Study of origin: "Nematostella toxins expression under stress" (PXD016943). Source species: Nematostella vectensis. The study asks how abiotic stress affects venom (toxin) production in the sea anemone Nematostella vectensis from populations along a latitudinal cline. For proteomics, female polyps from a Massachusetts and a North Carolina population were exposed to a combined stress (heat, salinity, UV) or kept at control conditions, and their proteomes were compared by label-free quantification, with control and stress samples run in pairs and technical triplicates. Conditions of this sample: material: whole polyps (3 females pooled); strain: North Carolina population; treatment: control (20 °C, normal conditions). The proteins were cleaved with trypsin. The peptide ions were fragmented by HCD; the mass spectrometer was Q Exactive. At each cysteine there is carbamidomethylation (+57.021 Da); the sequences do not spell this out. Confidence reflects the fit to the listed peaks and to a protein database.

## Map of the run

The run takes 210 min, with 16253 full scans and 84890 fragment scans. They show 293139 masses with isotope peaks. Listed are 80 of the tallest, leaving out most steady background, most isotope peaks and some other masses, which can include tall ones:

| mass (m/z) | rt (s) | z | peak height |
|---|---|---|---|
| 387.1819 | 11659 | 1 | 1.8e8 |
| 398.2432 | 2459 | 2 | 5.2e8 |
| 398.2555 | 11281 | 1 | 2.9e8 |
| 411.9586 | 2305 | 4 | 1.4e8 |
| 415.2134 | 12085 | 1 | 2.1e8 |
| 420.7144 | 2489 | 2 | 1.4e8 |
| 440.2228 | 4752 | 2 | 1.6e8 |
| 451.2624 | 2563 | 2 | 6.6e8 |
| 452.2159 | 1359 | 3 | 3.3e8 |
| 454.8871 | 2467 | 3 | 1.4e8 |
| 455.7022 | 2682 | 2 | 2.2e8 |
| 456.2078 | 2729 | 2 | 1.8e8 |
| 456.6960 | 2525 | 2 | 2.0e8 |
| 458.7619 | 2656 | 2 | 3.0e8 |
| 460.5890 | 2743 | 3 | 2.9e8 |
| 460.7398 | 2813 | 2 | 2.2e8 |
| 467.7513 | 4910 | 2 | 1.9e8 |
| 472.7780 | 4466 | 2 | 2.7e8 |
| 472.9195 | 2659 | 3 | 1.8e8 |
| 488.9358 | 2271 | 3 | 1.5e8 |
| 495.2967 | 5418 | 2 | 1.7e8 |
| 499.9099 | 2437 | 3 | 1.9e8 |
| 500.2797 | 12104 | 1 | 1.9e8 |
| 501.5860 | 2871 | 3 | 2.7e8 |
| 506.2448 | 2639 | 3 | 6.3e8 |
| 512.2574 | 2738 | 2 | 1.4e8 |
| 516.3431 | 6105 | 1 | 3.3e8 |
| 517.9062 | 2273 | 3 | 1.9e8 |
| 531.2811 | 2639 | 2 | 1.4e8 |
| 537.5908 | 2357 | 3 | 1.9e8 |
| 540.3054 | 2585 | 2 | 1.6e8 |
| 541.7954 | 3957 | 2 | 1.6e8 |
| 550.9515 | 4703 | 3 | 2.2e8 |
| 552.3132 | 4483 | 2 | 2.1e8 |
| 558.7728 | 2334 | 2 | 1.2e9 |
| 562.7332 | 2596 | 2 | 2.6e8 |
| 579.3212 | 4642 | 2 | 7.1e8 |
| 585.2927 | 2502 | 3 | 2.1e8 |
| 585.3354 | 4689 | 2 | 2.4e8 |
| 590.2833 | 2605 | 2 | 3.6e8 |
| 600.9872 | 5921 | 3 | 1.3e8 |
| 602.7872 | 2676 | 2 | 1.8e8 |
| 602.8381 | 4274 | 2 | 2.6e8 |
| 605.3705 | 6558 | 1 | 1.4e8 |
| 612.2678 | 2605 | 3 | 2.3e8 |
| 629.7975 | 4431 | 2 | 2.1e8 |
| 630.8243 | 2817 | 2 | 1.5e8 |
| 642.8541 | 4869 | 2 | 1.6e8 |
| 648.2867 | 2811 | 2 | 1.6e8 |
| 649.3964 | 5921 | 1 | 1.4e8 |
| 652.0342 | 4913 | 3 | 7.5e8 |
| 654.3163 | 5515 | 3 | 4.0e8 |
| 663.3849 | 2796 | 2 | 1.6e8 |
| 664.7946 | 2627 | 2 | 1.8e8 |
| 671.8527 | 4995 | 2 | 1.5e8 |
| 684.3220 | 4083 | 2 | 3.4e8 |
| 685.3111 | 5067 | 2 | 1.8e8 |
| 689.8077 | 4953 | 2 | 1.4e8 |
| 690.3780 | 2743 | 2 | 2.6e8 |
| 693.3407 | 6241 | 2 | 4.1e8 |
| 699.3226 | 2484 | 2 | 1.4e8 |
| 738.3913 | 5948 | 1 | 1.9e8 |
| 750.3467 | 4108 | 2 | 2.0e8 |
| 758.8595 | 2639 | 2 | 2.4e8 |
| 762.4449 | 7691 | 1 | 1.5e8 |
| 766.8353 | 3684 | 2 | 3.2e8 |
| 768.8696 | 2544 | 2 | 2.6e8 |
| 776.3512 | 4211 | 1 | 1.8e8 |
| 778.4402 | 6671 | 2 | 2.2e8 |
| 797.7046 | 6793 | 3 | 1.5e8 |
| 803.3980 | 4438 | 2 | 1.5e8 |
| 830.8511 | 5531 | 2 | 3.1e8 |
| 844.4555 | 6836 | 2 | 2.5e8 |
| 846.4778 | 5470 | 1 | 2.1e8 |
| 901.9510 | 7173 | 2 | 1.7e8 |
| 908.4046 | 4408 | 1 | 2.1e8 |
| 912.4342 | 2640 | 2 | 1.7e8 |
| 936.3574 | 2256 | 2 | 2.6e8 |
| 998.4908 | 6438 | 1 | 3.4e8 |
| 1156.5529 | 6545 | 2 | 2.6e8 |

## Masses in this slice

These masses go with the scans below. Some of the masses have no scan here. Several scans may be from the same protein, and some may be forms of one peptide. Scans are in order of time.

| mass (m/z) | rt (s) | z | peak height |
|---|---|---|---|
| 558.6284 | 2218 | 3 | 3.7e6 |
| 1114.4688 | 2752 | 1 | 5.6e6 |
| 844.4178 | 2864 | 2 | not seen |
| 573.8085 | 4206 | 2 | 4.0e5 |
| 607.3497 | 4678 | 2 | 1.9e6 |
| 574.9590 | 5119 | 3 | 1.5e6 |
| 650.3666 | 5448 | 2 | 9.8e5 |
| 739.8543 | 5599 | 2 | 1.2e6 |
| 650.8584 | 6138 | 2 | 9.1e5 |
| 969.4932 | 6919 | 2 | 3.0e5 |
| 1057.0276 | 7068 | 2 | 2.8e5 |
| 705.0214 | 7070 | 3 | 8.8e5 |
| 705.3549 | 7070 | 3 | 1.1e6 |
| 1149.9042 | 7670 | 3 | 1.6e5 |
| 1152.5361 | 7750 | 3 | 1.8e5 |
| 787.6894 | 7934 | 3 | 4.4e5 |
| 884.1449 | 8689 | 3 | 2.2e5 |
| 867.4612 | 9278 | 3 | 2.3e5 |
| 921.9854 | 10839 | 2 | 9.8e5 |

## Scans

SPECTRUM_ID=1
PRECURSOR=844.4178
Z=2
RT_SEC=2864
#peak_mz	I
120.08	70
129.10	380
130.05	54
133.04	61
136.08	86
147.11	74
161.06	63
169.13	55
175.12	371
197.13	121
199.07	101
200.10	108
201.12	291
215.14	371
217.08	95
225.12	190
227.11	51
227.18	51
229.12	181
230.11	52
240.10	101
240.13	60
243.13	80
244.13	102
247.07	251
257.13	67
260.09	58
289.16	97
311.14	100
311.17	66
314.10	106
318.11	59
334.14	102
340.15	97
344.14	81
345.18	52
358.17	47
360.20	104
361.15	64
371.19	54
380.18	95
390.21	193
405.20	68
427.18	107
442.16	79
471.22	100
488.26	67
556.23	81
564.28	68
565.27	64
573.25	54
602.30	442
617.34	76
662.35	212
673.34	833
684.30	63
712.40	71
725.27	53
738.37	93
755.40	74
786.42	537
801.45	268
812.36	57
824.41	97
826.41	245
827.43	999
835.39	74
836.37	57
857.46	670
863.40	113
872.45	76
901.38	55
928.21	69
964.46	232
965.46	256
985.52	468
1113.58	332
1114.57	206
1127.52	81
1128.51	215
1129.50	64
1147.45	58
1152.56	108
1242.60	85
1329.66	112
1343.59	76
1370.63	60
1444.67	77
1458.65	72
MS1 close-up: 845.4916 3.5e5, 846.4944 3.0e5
Proposed peptide: ELDSEQQALANQANR isolated at M+1, probability 0.99
From: E3 ubiquitin-protein ligase LRSAM1 (NEMVEDRAFT_v1g241634, A7RYU6)
Annotation: 175.12 y1 | 215.14 a2 | 225.12 b2-H2O | 243.13 b2 | 289.16 y2 | 340.15 b3-H2O | 358.17 b3 | 360.20 y3 | 427.18 b4-H2O | 488.26 y4 | 556.23 b5-H2O | 602.30 y5 | 673.34 y6 | 786.42 y7 | 835.39 precursor-NH3²⁺ | 857.46 y8 | 901.38 b8 | 985.52 y9 | 1113.58 y10 | 1329.66 y12 | 1444.67 y13

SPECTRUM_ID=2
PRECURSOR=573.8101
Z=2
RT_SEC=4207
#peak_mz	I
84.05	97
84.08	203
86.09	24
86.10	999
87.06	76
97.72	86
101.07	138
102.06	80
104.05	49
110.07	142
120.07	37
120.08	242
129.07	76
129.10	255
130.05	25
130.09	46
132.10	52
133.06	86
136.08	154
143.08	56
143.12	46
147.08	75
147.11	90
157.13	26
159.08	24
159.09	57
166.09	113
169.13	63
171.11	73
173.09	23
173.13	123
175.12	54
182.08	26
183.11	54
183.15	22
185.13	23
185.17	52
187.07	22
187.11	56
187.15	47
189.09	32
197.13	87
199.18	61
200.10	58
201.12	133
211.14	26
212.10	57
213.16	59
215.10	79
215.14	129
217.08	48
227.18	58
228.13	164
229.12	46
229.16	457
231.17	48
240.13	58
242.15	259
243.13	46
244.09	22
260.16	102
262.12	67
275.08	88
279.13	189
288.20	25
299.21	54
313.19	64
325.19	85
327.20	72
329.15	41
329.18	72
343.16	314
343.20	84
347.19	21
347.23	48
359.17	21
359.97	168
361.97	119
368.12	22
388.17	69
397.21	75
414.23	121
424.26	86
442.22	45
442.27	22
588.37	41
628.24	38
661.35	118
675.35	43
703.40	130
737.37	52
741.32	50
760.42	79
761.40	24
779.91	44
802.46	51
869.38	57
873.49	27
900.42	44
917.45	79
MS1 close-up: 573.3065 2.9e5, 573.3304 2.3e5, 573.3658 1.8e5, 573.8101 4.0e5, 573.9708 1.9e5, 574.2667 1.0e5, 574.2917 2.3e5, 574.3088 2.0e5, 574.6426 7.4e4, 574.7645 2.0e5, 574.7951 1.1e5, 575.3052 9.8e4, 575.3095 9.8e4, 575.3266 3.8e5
Proposed peptide: AGDTVDLQSLK, probability 0.99
From: Ammonium transporter (NEMVEDRAFT_v1g173932, A7SSQ4)
Annotation: 84.05 Q-NH3 immonium | 84.08 K-NH3 immonium | 86.10 L/I immonium | 101.07 a2 | 129.07 b2 | 129.10 y1-H2O | 130.09 y1-NH3 | 147.11 y1 | 244.09 b3 | 343.20 y6-H2O²⁺ | 347.23 y3 | 588.37 y5 | 703.40 y6 | 802.46 y7

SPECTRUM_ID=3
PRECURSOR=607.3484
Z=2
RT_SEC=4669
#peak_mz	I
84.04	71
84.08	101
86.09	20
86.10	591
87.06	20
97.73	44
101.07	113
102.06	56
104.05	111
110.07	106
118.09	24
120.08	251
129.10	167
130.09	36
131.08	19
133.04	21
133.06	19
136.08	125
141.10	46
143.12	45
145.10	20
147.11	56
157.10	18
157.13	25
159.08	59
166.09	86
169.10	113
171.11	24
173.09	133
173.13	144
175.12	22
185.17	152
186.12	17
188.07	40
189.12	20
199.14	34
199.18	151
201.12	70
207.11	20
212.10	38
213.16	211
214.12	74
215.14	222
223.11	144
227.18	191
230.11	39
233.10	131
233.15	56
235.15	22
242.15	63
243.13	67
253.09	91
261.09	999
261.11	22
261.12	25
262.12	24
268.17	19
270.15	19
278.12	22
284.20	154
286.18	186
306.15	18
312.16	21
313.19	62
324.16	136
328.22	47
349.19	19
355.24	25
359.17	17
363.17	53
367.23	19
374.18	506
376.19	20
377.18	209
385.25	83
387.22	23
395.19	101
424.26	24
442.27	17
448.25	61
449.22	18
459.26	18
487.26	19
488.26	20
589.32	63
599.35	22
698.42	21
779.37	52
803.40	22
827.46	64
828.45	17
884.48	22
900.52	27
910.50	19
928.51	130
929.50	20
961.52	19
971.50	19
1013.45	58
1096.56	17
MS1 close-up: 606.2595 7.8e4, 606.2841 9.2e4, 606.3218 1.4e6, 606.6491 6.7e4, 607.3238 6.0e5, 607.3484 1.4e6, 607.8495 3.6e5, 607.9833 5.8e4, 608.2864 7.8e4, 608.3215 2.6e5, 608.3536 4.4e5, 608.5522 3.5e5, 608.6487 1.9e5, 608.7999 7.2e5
Proposed peptide: RLETVVETPAV, probability 0.90
From: Ubiquitin carboxyl-terminal hydrolase (NEMVEDRAFT_v1g189407, A7SFZ8)
Annotation: 84.04 E-H2O immonium | 86.10 L/I immonium | 102.06 E immonium | 118.09 y1 | 171.11 y2-H2O | 189.12 y2 | 268.17 y3-H2O | 286.18 y3 | 387.22 y4 | 599.35 b5 | 698.42 b6 | 827.46 b7 | 900.52 a8 | 910.50 b8-H2O | 928.51 b8

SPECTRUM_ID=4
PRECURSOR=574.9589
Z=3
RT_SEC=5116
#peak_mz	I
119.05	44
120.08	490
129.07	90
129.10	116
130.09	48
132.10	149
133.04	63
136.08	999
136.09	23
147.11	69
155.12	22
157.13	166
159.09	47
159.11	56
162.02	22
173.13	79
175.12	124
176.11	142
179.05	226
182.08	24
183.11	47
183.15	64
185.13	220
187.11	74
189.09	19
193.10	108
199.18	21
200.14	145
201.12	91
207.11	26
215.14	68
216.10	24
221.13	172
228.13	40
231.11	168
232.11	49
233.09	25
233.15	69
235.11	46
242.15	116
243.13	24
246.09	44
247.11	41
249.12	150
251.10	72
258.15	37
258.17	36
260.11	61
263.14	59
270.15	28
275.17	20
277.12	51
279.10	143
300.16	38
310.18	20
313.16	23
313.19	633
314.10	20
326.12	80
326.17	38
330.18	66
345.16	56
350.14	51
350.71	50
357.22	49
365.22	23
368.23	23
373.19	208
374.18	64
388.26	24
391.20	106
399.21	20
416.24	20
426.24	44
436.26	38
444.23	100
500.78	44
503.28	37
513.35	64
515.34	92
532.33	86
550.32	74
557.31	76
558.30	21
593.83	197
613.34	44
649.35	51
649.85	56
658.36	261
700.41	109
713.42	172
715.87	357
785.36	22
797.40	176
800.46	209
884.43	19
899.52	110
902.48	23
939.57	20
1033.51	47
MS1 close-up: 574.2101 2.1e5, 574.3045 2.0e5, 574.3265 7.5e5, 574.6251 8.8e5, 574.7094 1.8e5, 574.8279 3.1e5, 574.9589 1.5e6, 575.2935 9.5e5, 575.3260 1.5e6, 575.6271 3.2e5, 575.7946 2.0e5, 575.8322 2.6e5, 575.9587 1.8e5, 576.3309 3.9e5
Proposed peptide: NLYDAIMSDPQATKR, probability 0.90
From: Acyl-coenzyme A oxidase (NEMVEDRAFT_v1g237514, A7STV6)
Annotation: 136.08 Y immonium | 175.12 y1 | 200.14 a2 | 228.13 b2 | 300.16 int DAI | 350.14 int YDA | 350.71 y6²⁺ | 373.19 b3-H2O | 374.18 b3-NH3 | 391.20 b3 | 700.41 y6 | 902.48 y8 | 1033.51 y9

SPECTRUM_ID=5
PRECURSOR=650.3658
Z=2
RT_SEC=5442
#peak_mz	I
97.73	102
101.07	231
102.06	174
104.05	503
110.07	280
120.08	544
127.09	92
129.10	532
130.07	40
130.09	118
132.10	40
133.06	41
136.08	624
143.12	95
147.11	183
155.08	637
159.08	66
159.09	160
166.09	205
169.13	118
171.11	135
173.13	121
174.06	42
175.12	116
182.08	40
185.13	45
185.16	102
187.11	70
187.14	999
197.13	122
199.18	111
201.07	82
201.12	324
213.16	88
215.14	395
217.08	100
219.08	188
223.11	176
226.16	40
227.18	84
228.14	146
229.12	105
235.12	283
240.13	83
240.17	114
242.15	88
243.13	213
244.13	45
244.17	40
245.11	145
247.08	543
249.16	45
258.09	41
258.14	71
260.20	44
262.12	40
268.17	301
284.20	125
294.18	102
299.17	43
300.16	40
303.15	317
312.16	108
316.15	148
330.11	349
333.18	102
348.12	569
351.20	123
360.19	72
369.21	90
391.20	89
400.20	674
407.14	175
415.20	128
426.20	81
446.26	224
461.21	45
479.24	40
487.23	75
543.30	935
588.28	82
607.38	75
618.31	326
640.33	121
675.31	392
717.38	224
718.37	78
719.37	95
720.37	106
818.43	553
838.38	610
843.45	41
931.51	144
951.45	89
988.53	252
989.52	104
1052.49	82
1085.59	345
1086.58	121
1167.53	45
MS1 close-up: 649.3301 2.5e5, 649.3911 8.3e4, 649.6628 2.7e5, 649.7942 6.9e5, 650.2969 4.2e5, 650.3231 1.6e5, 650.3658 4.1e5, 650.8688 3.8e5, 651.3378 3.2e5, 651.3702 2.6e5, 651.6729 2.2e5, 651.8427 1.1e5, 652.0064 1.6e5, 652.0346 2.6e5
Proposed peptide: TLPGITVGDIGEK, probability 0.99
From: Acyl-coenzyme A oxidase (NEMVEDRAFT_v1g237514, A7STV6)
Annotation: 102.06 E immonium | 129.10 y1-H2O | 130.09 y1-NH3 | 147.11 y1 | 187.14 a2 | 197.13 b2-H2O | 215.14 b2 | 258.14 y2-H2O | 268.17 int LPG | 284.20 a3 | 294.18 b3-H2O | 300.16 int IGE | 316.15 y3-NH3 | 333.18 y3 | 351.20 b4-H2O | 369.21 b4 | 446.26 y4 | 543.30 y11²⁺ | 618.31 y6 | 717.38 y7 | 818.43 y8 | 931.51 y9 | 988.53 y10 | 1085.59 y11

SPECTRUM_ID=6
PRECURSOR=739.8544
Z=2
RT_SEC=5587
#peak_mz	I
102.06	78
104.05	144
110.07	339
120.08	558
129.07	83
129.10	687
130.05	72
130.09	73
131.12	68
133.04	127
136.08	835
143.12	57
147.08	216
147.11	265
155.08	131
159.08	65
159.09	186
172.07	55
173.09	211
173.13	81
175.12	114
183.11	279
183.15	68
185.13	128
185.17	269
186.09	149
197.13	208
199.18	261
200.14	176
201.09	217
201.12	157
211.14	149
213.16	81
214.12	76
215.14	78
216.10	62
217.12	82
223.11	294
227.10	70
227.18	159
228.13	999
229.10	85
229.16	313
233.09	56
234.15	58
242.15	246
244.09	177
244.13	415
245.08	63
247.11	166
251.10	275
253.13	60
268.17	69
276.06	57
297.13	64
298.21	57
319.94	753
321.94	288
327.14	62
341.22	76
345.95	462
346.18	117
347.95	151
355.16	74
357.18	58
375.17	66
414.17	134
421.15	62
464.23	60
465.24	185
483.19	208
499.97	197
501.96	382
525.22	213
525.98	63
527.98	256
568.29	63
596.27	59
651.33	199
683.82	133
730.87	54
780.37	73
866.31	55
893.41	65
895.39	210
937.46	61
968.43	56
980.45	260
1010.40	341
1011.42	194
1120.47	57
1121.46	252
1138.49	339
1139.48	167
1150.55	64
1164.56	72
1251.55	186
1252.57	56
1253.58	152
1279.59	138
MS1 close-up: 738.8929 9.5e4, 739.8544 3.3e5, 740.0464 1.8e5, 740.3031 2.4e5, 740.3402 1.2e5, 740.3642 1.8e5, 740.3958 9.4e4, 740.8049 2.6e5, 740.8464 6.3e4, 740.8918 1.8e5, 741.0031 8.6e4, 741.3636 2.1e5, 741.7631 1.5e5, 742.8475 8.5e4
Proposed peptide: GAVLQDDEWGNFK, probability 0.99
From: Ubiquitin carboxyl-terminal hydrolase (NEMVEDRAFT_v1g189407, A7SFZ8)
Annotation: 102.06 E immonium | 120.08 F immonium | 129.07 b2 | 129.10 y1-H2O | 130.09 y1-NH3 | 147.11 y1 | 159.09 W immonium | 200.14 a3 | 228.13 b3 | 341.22 b4 | 357.18 int LQD | 465.24 y4 | 651.33 y5 | 780.37 y6 | 895.39 y7 | 1120.47 y9-H2O | 1121.46 y9-NH3 | 1138.49 y9 | 1251.55 y10

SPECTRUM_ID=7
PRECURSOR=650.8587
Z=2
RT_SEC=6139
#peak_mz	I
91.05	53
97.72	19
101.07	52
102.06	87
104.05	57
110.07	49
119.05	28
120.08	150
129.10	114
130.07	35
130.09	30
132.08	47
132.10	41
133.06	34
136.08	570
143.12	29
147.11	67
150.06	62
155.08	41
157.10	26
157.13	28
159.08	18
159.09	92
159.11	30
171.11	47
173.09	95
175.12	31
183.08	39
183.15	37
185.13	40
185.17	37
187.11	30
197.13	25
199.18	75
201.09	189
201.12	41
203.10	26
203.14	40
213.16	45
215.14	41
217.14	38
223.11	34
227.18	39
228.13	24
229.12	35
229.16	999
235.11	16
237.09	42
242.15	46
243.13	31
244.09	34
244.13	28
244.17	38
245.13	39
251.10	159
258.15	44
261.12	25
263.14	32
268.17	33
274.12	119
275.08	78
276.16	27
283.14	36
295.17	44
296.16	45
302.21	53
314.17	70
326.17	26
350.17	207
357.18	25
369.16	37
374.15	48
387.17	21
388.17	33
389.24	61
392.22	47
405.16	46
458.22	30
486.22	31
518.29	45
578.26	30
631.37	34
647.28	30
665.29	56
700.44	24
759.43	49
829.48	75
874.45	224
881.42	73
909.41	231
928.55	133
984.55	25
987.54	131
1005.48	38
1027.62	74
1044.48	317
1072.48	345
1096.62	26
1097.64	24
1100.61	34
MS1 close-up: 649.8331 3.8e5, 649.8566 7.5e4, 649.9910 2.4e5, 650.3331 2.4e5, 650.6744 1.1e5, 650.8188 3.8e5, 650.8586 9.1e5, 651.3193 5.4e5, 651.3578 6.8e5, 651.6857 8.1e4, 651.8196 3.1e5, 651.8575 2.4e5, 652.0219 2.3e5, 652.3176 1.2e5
Proposed peptide: EALLDQLEIEK, probability 0.99
From: E3 ubiquitin-protein ligase LRSAM1 (NEMVEDRAFT_v1g241634, A7RYU6)
Annotation: 101.07 Q immonium | 102.06 a1 | 129.10 y1-H2O | 130.09 y1-NH3 | 147.11 y1 | 173.09 a2 | 183.08 b2-H2O | 201.09 b2 | 258.15 y2-H2O | 276.16 y2 | 296.16 b3-H2O | 314.17 b3 | 389.24 y3 | 518.29 y4 | 631.37 y5 | 759.43 y6 | 874.45 y7 | 987.54 y8 | 1100.61 y9

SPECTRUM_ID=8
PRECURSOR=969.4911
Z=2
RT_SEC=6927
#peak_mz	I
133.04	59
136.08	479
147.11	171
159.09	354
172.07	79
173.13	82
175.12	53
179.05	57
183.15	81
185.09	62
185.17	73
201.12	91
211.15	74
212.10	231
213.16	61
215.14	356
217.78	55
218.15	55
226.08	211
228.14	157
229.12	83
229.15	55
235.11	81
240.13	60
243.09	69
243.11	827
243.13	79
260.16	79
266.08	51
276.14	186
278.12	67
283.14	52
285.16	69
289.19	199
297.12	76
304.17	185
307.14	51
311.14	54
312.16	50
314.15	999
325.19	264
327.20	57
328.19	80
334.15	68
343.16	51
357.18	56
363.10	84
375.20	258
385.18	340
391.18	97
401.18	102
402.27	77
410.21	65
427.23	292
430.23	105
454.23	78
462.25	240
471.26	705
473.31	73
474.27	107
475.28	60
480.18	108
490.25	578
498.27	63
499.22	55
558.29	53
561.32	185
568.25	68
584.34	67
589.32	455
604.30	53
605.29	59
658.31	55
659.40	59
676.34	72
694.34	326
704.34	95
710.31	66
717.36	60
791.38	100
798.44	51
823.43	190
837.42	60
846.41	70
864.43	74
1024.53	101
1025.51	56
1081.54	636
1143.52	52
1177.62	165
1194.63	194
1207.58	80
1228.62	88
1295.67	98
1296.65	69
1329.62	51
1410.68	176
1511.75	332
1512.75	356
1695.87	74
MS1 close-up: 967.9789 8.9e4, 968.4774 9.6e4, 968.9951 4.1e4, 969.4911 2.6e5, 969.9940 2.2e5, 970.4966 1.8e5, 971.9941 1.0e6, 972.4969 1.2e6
Proposed peptide: NQALTDTLGSYDWAIAAK, probability 0.99
From: Acyl-coenzyme A oxidase (NEMVEDRAFT_v1g237514, A7STV6)
Annotation: 136.08 Y immonium | 147.11 y1 | 159.09 W immonium | 201.12 y2-NH3 | 218.15 y2 | 226.08 b2-NH3 | 243.11 b2 | 289.19 y3 | 297.12 b3-NH3 | 314.15 b3 | 327.20 int AIAA | 402.27 y4 | 410.21 b4-NH3 | 427.23 b4 | 473.31 y5 | 659.40 y6 | 1081.54 y10 | 1194.63 y11 | 1295.67 y12 | 1410.68 y13 | 1511.75 y14 | 1512.75 y14 isotope | 1695.87 y16

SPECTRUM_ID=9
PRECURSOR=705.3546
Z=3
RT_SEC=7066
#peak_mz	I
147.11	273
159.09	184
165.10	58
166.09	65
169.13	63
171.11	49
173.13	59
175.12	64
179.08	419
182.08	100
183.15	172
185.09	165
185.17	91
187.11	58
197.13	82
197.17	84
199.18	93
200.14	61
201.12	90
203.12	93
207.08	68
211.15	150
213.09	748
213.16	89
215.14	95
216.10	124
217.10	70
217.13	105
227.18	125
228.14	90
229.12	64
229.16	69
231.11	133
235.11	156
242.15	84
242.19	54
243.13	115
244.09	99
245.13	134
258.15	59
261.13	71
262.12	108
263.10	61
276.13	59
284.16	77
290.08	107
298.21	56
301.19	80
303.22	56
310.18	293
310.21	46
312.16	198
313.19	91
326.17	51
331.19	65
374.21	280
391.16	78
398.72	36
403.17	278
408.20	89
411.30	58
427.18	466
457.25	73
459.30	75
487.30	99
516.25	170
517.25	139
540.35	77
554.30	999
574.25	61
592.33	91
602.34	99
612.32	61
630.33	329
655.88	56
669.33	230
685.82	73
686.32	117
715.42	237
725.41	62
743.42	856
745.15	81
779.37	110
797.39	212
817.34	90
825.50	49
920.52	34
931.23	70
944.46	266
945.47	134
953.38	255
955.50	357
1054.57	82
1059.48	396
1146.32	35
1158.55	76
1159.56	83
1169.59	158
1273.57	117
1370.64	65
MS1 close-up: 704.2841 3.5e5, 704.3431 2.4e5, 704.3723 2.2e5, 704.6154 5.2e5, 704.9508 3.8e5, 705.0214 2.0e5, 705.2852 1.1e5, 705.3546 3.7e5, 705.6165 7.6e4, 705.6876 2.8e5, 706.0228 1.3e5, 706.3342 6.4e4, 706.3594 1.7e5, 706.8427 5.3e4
Proposed peptide: KVCELLPDVDFQDPFYK isolated at M+1, probability 0.99
From: Uncharacterized protein (NEMVEDRAFT_v1g110469, A7SA16)
Annotation: 147.11 y1 | 211.15 b2-NH3 | 310.18 y2 | 312.16 int PDV | 326.17 int LPD | 391.16 int DFQ | 403.17 int CEL | 408.20 int PFY | 427.18 int PDVD | 457.25 y3 | 516.25 int CELL | 517.25 b4 | 554.30 y4 | 574.25 int PDVDF | 602.34 a5 | 612.32 b5-H2O | 630.33 b5 | 669.33 y5 | 685.82 y11²⁺ | 686.32 y11²⁺ isotope | 715.42 a6 | 725.41 b6-H2O | 743.42 b6 | 779.37 y6-H2O | 797.39 y6 | 944.46 y7 | 955.50 b8 | 1054.57 b9 | 1059.48 y8 | 1158.55 y9 | 1159.56 y9 isotope | 1169.59 b10 | 1273.57 y10 | 1370.64 y11

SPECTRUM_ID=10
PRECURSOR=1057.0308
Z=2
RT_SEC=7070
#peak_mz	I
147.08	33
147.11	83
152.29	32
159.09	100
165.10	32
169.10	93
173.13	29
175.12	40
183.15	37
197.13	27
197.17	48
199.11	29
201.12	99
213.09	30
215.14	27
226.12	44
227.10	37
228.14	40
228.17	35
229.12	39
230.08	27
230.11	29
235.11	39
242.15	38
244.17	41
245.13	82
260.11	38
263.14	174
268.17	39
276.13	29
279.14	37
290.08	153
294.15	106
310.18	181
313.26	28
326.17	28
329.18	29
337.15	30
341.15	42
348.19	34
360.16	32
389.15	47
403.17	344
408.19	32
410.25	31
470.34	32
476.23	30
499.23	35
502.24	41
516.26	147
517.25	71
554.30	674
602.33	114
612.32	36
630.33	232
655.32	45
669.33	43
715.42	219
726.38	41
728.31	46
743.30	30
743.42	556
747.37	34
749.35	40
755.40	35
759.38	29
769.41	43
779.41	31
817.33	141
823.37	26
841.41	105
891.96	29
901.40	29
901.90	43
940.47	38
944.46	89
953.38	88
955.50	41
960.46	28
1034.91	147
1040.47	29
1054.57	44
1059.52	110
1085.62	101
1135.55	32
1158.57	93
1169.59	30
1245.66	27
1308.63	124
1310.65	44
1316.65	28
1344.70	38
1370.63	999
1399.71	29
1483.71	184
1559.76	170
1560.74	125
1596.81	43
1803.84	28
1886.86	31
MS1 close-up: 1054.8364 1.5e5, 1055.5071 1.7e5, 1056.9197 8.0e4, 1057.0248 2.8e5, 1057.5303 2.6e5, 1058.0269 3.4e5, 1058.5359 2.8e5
Proposed peptide: KVCELLPDVDFQDPFYK, probability 0.99
From: Uncharacterized protein (NEMVEDRAFT_v1g110469, A7SA16)
Annotation: 147.11 y1 | 213.09 int PD | 228.17 b2 | 245.13 int PF | 260.11 int VC | 290.08 int CE | 310.18 y2 | 326.17 int LPD | 341.15 int QDP | 360.16 int DPF | 389.15 int VCE | 403.17 int CEL | 408.19 int PFY | 499.23 b4-H2O | 502.24 int VCEL | 517.25 b4 | 554.30 y4 | 602.33 a5 | 612.32 b5-H2O | 630.33 b5 | 669.33 y5 | 715.42 a6 | 726.38 b6-NH3 | 743.42 b6 | 944.46 y7 | 955.50 b8 | 1054.57 b9 | 1158.57 y9 | 1169.59 b10 | 1316.65 b11 | 1370.63 y11 | 1483.71 y12 | 1559.76 b13 | 1596.81 y13 | 1803.84 b15

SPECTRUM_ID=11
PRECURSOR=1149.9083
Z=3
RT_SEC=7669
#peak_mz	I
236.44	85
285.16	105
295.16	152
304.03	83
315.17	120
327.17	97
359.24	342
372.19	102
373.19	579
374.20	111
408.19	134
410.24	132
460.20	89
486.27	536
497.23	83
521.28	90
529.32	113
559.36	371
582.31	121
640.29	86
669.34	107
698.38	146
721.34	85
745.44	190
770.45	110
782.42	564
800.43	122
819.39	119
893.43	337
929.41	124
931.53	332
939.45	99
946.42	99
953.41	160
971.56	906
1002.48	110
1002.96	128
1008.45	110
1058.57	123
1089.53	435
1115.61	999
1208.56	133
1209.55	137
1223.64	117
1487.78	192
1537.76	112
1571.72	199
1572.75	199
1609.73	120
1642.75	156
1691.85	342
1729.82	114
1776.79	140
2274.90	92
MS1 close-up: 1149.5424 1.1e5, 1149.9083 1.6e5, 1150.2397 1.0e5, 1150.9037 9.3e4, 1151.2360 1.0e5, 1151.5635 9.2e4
Proposed peptide: N[Deamidated]VPELHDSLTNYSGNLGFGSDIGSPESVTVALR isolated at M+1, probability 0.35; NVPELHDSLTN[Deamidated]YSGNLGFGSDIGSPESVTVALR isolated at M+1, probability 0.20; NVPELHDSLTNYSGN[Deamidated]LGFGSDIGSPESVTVALR isolated at M+1, probability 0.20; NVPELHDSLTNYSGNLGFGSDIGSPESVTVALR isolated at M+2, probability 0.10
From: Ubiquitin carboxyl-terminal hydrolase (NEMVEDRAFT_v1g189407, A7SFZ8)
Annotation for the first candidate: 285.16 int GNL | 359.24 y3 | 486.27 y9²⁺ | 521.28 y10-NH3²⁺ | 559.36 y5 | 971.56 y9 | 1058.57 y10 | 1089.53 b10-H2O | 1115.61 y11 | 1487.78 y15 | 1571.72 b31-NH3²⁺ | 1642.75 b15 | 1691.85 y17

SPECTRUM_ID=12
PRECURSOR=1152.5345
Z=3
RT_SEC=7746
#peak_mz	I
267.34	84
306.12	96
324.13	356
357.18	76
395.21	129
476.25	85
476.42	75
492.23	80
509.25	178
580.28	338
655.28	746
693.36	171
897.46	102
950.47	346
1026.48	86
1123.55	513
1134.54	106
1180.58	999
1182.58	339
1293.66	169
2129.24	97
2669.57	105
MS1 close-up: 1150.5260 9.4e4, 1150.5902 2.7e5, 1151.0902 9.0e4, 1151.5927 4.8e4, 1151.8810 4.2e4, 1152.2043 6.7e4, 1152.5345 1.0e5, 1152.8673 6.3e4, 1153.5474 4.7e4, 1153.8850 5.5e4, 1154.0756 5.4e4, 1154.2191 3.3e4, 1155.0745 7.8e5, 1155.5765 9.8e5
Proposed peptide: HGEPAYPVVSYGDGWDTEEALGPEGFLANYGR isolated at M+2, probability 0.90
From: Ammonium transporter (NEMVEDRAFT_v1g173932, A7SSQ4)
Annotation: 306.12 b3-H2O | 324.13 b3 | 395.21 y3 | 492.23 b5 | 509.25 y4 | 580.28 y5 | 655.28 b6 | 693.36 y6 | 897.46 y8 | 950.47 b9 | 1026.48 y9 | 1123.55 y10 | 1180.58 y11 | 1182.58 b11-H2O | 1293.66 y12

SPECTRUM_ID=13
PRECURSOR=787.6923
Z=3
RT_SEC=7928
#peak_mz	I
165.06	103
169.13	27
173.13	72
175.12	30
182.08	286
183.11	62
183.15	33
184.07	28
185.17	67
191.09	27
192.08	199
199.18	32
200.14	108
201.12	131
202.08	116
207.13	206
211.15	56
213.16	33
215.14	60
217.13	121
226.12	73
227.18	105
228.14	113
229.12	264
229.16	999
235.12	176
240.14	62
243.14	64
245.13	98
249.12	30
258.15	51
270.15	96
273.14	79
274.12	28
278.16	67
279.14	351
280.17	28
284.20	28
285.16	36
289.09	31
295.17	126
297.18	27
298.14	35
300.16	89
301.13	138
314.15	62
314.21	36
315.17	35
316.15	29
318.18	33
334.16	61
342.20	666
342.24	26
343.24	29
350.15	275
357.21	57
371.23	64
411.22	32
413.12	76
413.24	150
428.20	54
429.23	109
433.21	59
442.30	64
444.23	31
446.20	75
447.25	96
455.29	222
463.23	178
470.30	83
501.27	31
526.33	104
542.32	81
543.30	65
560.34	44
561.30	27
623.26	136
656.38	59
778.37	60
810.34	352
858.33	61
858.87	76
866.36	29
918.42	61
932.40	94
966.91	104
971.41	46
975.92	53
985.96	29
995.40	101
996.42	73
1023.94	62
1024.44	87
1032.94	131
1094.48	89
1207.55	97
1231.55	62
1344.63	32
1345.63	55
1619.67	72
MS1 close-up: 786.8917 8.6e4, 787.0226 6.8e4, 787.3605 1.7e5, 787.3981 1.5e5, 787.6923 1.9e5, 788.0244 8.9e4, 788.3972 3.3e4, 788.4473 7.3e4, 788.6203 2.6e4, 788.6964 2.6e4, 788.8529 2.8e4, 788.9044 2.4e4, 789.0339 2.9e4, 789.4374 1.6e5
Proposed peptide: unassigned

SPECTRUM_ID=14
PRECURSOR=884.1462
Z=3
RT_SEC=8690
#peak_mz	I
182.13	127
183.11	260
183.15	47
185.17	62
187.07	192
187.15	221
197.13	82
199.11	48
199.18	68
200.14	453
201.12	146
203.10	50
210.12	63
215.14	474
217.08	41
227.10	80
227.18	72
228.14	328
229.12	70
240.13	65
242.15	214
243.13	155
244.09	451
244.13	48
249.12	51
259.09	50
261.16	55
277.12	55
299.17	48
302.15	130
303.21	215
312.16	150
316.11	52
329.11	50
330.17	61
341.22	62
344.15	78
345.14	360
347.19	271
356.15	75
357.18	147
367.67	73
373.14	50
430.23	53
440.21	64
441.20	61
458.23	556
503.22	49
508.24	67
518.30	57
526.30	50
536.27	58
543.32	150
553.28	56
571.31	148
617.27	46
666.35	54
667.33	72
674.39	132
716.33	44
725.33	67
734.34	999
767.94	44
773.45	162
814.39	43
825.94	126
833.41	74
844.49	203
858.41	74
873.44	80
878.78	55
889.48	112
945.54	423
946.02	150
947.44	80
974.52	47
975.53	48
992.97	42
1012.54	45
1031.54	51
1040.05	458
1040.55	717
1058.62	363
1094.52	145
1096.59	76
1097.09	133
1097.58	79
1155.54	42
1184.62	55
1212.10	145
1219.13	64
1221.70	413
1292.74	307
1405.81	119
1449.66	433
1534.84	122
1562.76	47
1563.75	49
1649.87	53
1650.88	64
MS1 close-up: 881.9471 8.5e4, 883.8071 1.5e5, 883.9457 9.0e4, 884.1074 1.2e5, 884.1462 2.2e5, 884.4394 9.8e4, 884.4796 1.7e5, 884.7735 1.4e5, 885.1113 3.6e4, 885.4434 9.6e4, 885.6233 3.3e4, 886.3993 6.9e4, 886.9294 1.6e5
Proposed peptide: LTDQIGMLQDELAYLTAVELEKR isolated at M+1, probability 0.90
From: E3 ubiquitin-protein ligase LRSAM1 (NEMVEDRAFT_v1g241634, A7RYU6)
Annotation: 187.15 a2 | 197.13 b2-H2O | 215.14 b2 | 299.17 int QIG | 302.15 int IGM | 303.21 y2 | 312.16 b3-H2O | 330.17 b3 | 345.14 int TDQ | 357.18 int DQI | 373.14 int QDE | 430.23 a4 | 440.21 b4-H2O | 441.20 b4-NH3 | 458.23 b4 | 543.32 a5 | 571.31 b5 | 674.39 y5 | 767.94 y13²⁺ | 773.45 y6 | 844.49 y7 | 889.48 y15²⁺ | 945.54 y8 | 946.02 y16²⁺ | 1031.54 y18-NH3²⁺ | 1040.05 y18²⁺ | 1040.55 y18²⁺ isotope | 1058.62 y9 | 1096.59 y19²⁺ | 1097.09 y19²⁺ isotope | 1221.70 y10 | 1292.74 y11 | 1405.81 y12 | 1534.84 y13 | 1649.87 y14 | 1650.88 y14 isotope

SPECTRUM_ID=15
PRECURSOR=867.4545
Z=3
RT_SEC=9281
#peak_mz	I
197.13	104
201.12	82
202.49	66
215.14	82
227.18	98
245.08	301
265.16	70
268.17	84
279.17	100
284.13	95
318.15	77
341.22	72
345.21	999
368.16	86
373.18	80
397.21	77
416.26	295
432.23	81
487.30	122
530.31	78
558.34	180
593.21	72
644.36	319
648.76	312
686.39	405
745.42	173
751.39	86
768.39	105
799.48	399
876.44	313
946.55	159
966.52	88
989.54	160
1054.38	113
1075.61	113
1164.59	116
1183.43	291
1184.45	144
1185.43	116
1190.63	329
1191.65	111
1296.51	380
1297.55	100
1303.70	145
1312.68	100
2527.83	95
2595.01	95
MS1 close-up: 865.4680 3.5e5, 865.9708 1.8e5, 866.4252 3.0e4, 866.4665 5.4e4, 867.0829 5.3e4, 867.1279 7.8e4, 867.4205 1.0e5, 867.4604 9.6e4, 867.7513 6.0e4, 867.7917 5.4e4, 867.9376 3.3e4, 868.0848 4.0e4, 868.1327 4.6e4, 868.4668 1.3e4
Proposed peptide: none found
Several fragments fit a peptide of similar m/z: RCNTEDYDELIDEFIQAALQR (3+, m/z 867.08): 416.26 y3 | 487.30 y4 | 558.34 y5 | 686.39 y6 | 799.48 y7 | 946.55 y8 | 1183.43 b9 | 1296.51 b10 | 1303.70 y11

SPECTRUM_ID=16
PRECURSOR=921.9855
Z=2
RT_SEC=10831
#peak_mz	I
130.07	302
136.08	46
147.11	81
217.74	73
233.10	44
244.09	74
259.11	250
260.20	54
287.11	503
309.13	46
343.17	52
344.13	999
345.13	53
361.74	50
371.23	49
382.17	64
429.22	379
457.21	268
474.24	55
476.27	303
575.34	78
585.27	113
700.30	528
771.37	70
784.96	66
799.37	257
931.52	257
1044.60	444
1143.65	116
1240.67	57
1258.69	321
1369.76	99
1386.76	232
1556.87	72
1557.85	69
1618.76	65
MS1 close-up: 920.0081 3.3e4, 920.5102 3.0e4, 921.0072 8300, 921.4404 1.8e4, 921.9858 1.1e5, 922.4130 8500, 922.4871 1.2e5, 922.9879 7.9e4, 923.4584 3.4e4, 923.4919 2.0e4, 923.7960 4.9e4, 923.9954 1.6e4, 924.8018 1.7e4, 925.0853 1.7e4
Proposed peptide: not identified

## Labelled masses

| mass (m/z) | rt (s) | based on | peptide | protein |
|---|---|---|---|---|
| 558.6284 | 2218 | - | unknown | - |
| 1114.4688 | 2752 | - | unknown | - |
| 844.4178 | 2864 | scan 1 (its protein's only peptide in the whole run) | ELDSEQQALANQANR isolated at M+1 | E3 ubiquitin-protein ligase LRSAM1 (A7RYU6) (rests on one peptide) |
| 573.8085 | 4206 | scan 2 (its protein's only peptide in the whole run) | AGDTVDLQSLK | Ammonium transporter (A7SSQ4) (rests on one peptide) |
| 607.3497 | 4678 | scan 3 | RLETVVETPAV | Ubiquitin carboxyl-terminal hydrolase (A7SFZ8) |
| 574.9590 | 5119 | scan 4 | NLYDAIMSDPQATKR | Acyl-coenzyme A oxidase (A7STV6) |
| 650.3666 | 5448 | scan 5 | TLPGITVGDIGEK | Acyl-coenzyme A oxidase (A7STV6) |
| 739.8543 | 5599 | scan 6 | GAVLQDDEWGNFK | Ubiquitin carboxyl-terminal hydrolase (A7SFZ8) |
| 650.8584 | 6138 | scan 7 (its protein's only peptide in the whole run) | EALLDQLEIEK | E3 ubiquitin-protein ligase LRSAM1 (A7RYU6) (rests on one peptide) |
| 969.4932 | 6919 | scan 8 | NQALTDTLGSYDWAIAAK | Acyl-coenzyme A oxidase (A7STV6) |
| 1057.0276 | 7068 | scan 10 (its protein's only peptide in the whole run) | KVCELLPDVDFQDPFYK | Uncharacterized protein (A7SA16) (rests on one peptide) |
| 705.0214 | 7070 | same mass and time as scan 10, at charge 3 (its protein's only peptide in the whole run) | KVCELLPDVDFQDPFYK | Uncharacterized protein (A7SA16) (rests on one peptide) |
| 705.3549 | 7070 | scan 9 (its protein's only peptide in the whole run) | KVCELLPDVDFQDPFYK isolated at M+1 | Uncharacterized protein (A7SA16) (rests on one peptide) |
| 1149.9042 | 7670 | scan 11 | N[Deamidated]VPELHDSLTNYSGNLGFGSDIGSPESVTVALR isolated at M+1 (uncertain) | Ubiquitin carboxyl-terminal hydrolase (A7SFZ8) |
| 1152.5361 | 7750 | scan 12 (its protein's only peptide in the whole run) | HGEPAYPVVSYGDGWDTEEALGPEGFLANYGR isolated at M+2 | Ammonium transporter (A7SSQ4) (rests on one peptide) |
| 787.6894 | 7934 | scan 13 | unknown | - |
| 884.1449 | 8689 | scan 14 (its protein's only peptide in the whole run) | LTDQIGMLQDELAYLTAVELEKR isolated at M+1 | E3 ubiquitin-protein ligase LRSAM1 (A7RYU6) (rests on one peptide) |
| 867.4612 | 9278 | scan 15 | unknown | - |
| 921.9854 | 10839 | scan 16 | unknown | - |

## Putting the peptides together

- Scans 1, 7 and 14: 3 peptides of E3 ubiquitin-protein ligase LRSAM1 (NEMVEDRAFT_v1g241634, A7RYU6). These scans cover residues 251-265, 328-338 and 493-515 of its 745 residues.
- Scans 2 and 12: 2 peptides of Ammonium transporter (NEMVEDRAFT_v1g173932, A7SSQ4). These scans cover residues 2-12 and 427-458 of its 492 residues.
- Scans 3, 6 and 11: 3 peptides of Ubiquitin carboxyl-terminal hydrolase (NEMVEDRAFT_v1g189407, A7SFZ8). These scans cover residues 50-62, 125-157 and 464-474 of its 474 residues.
- Scans 4, 5 and 8: 3 peptides of Acyl-coenzyme A oxidase (NEMVEDRAFT_v1g237514, A7STV6). These scans cover residues 102-119, 238-250 and 665-679 of its 695 residues.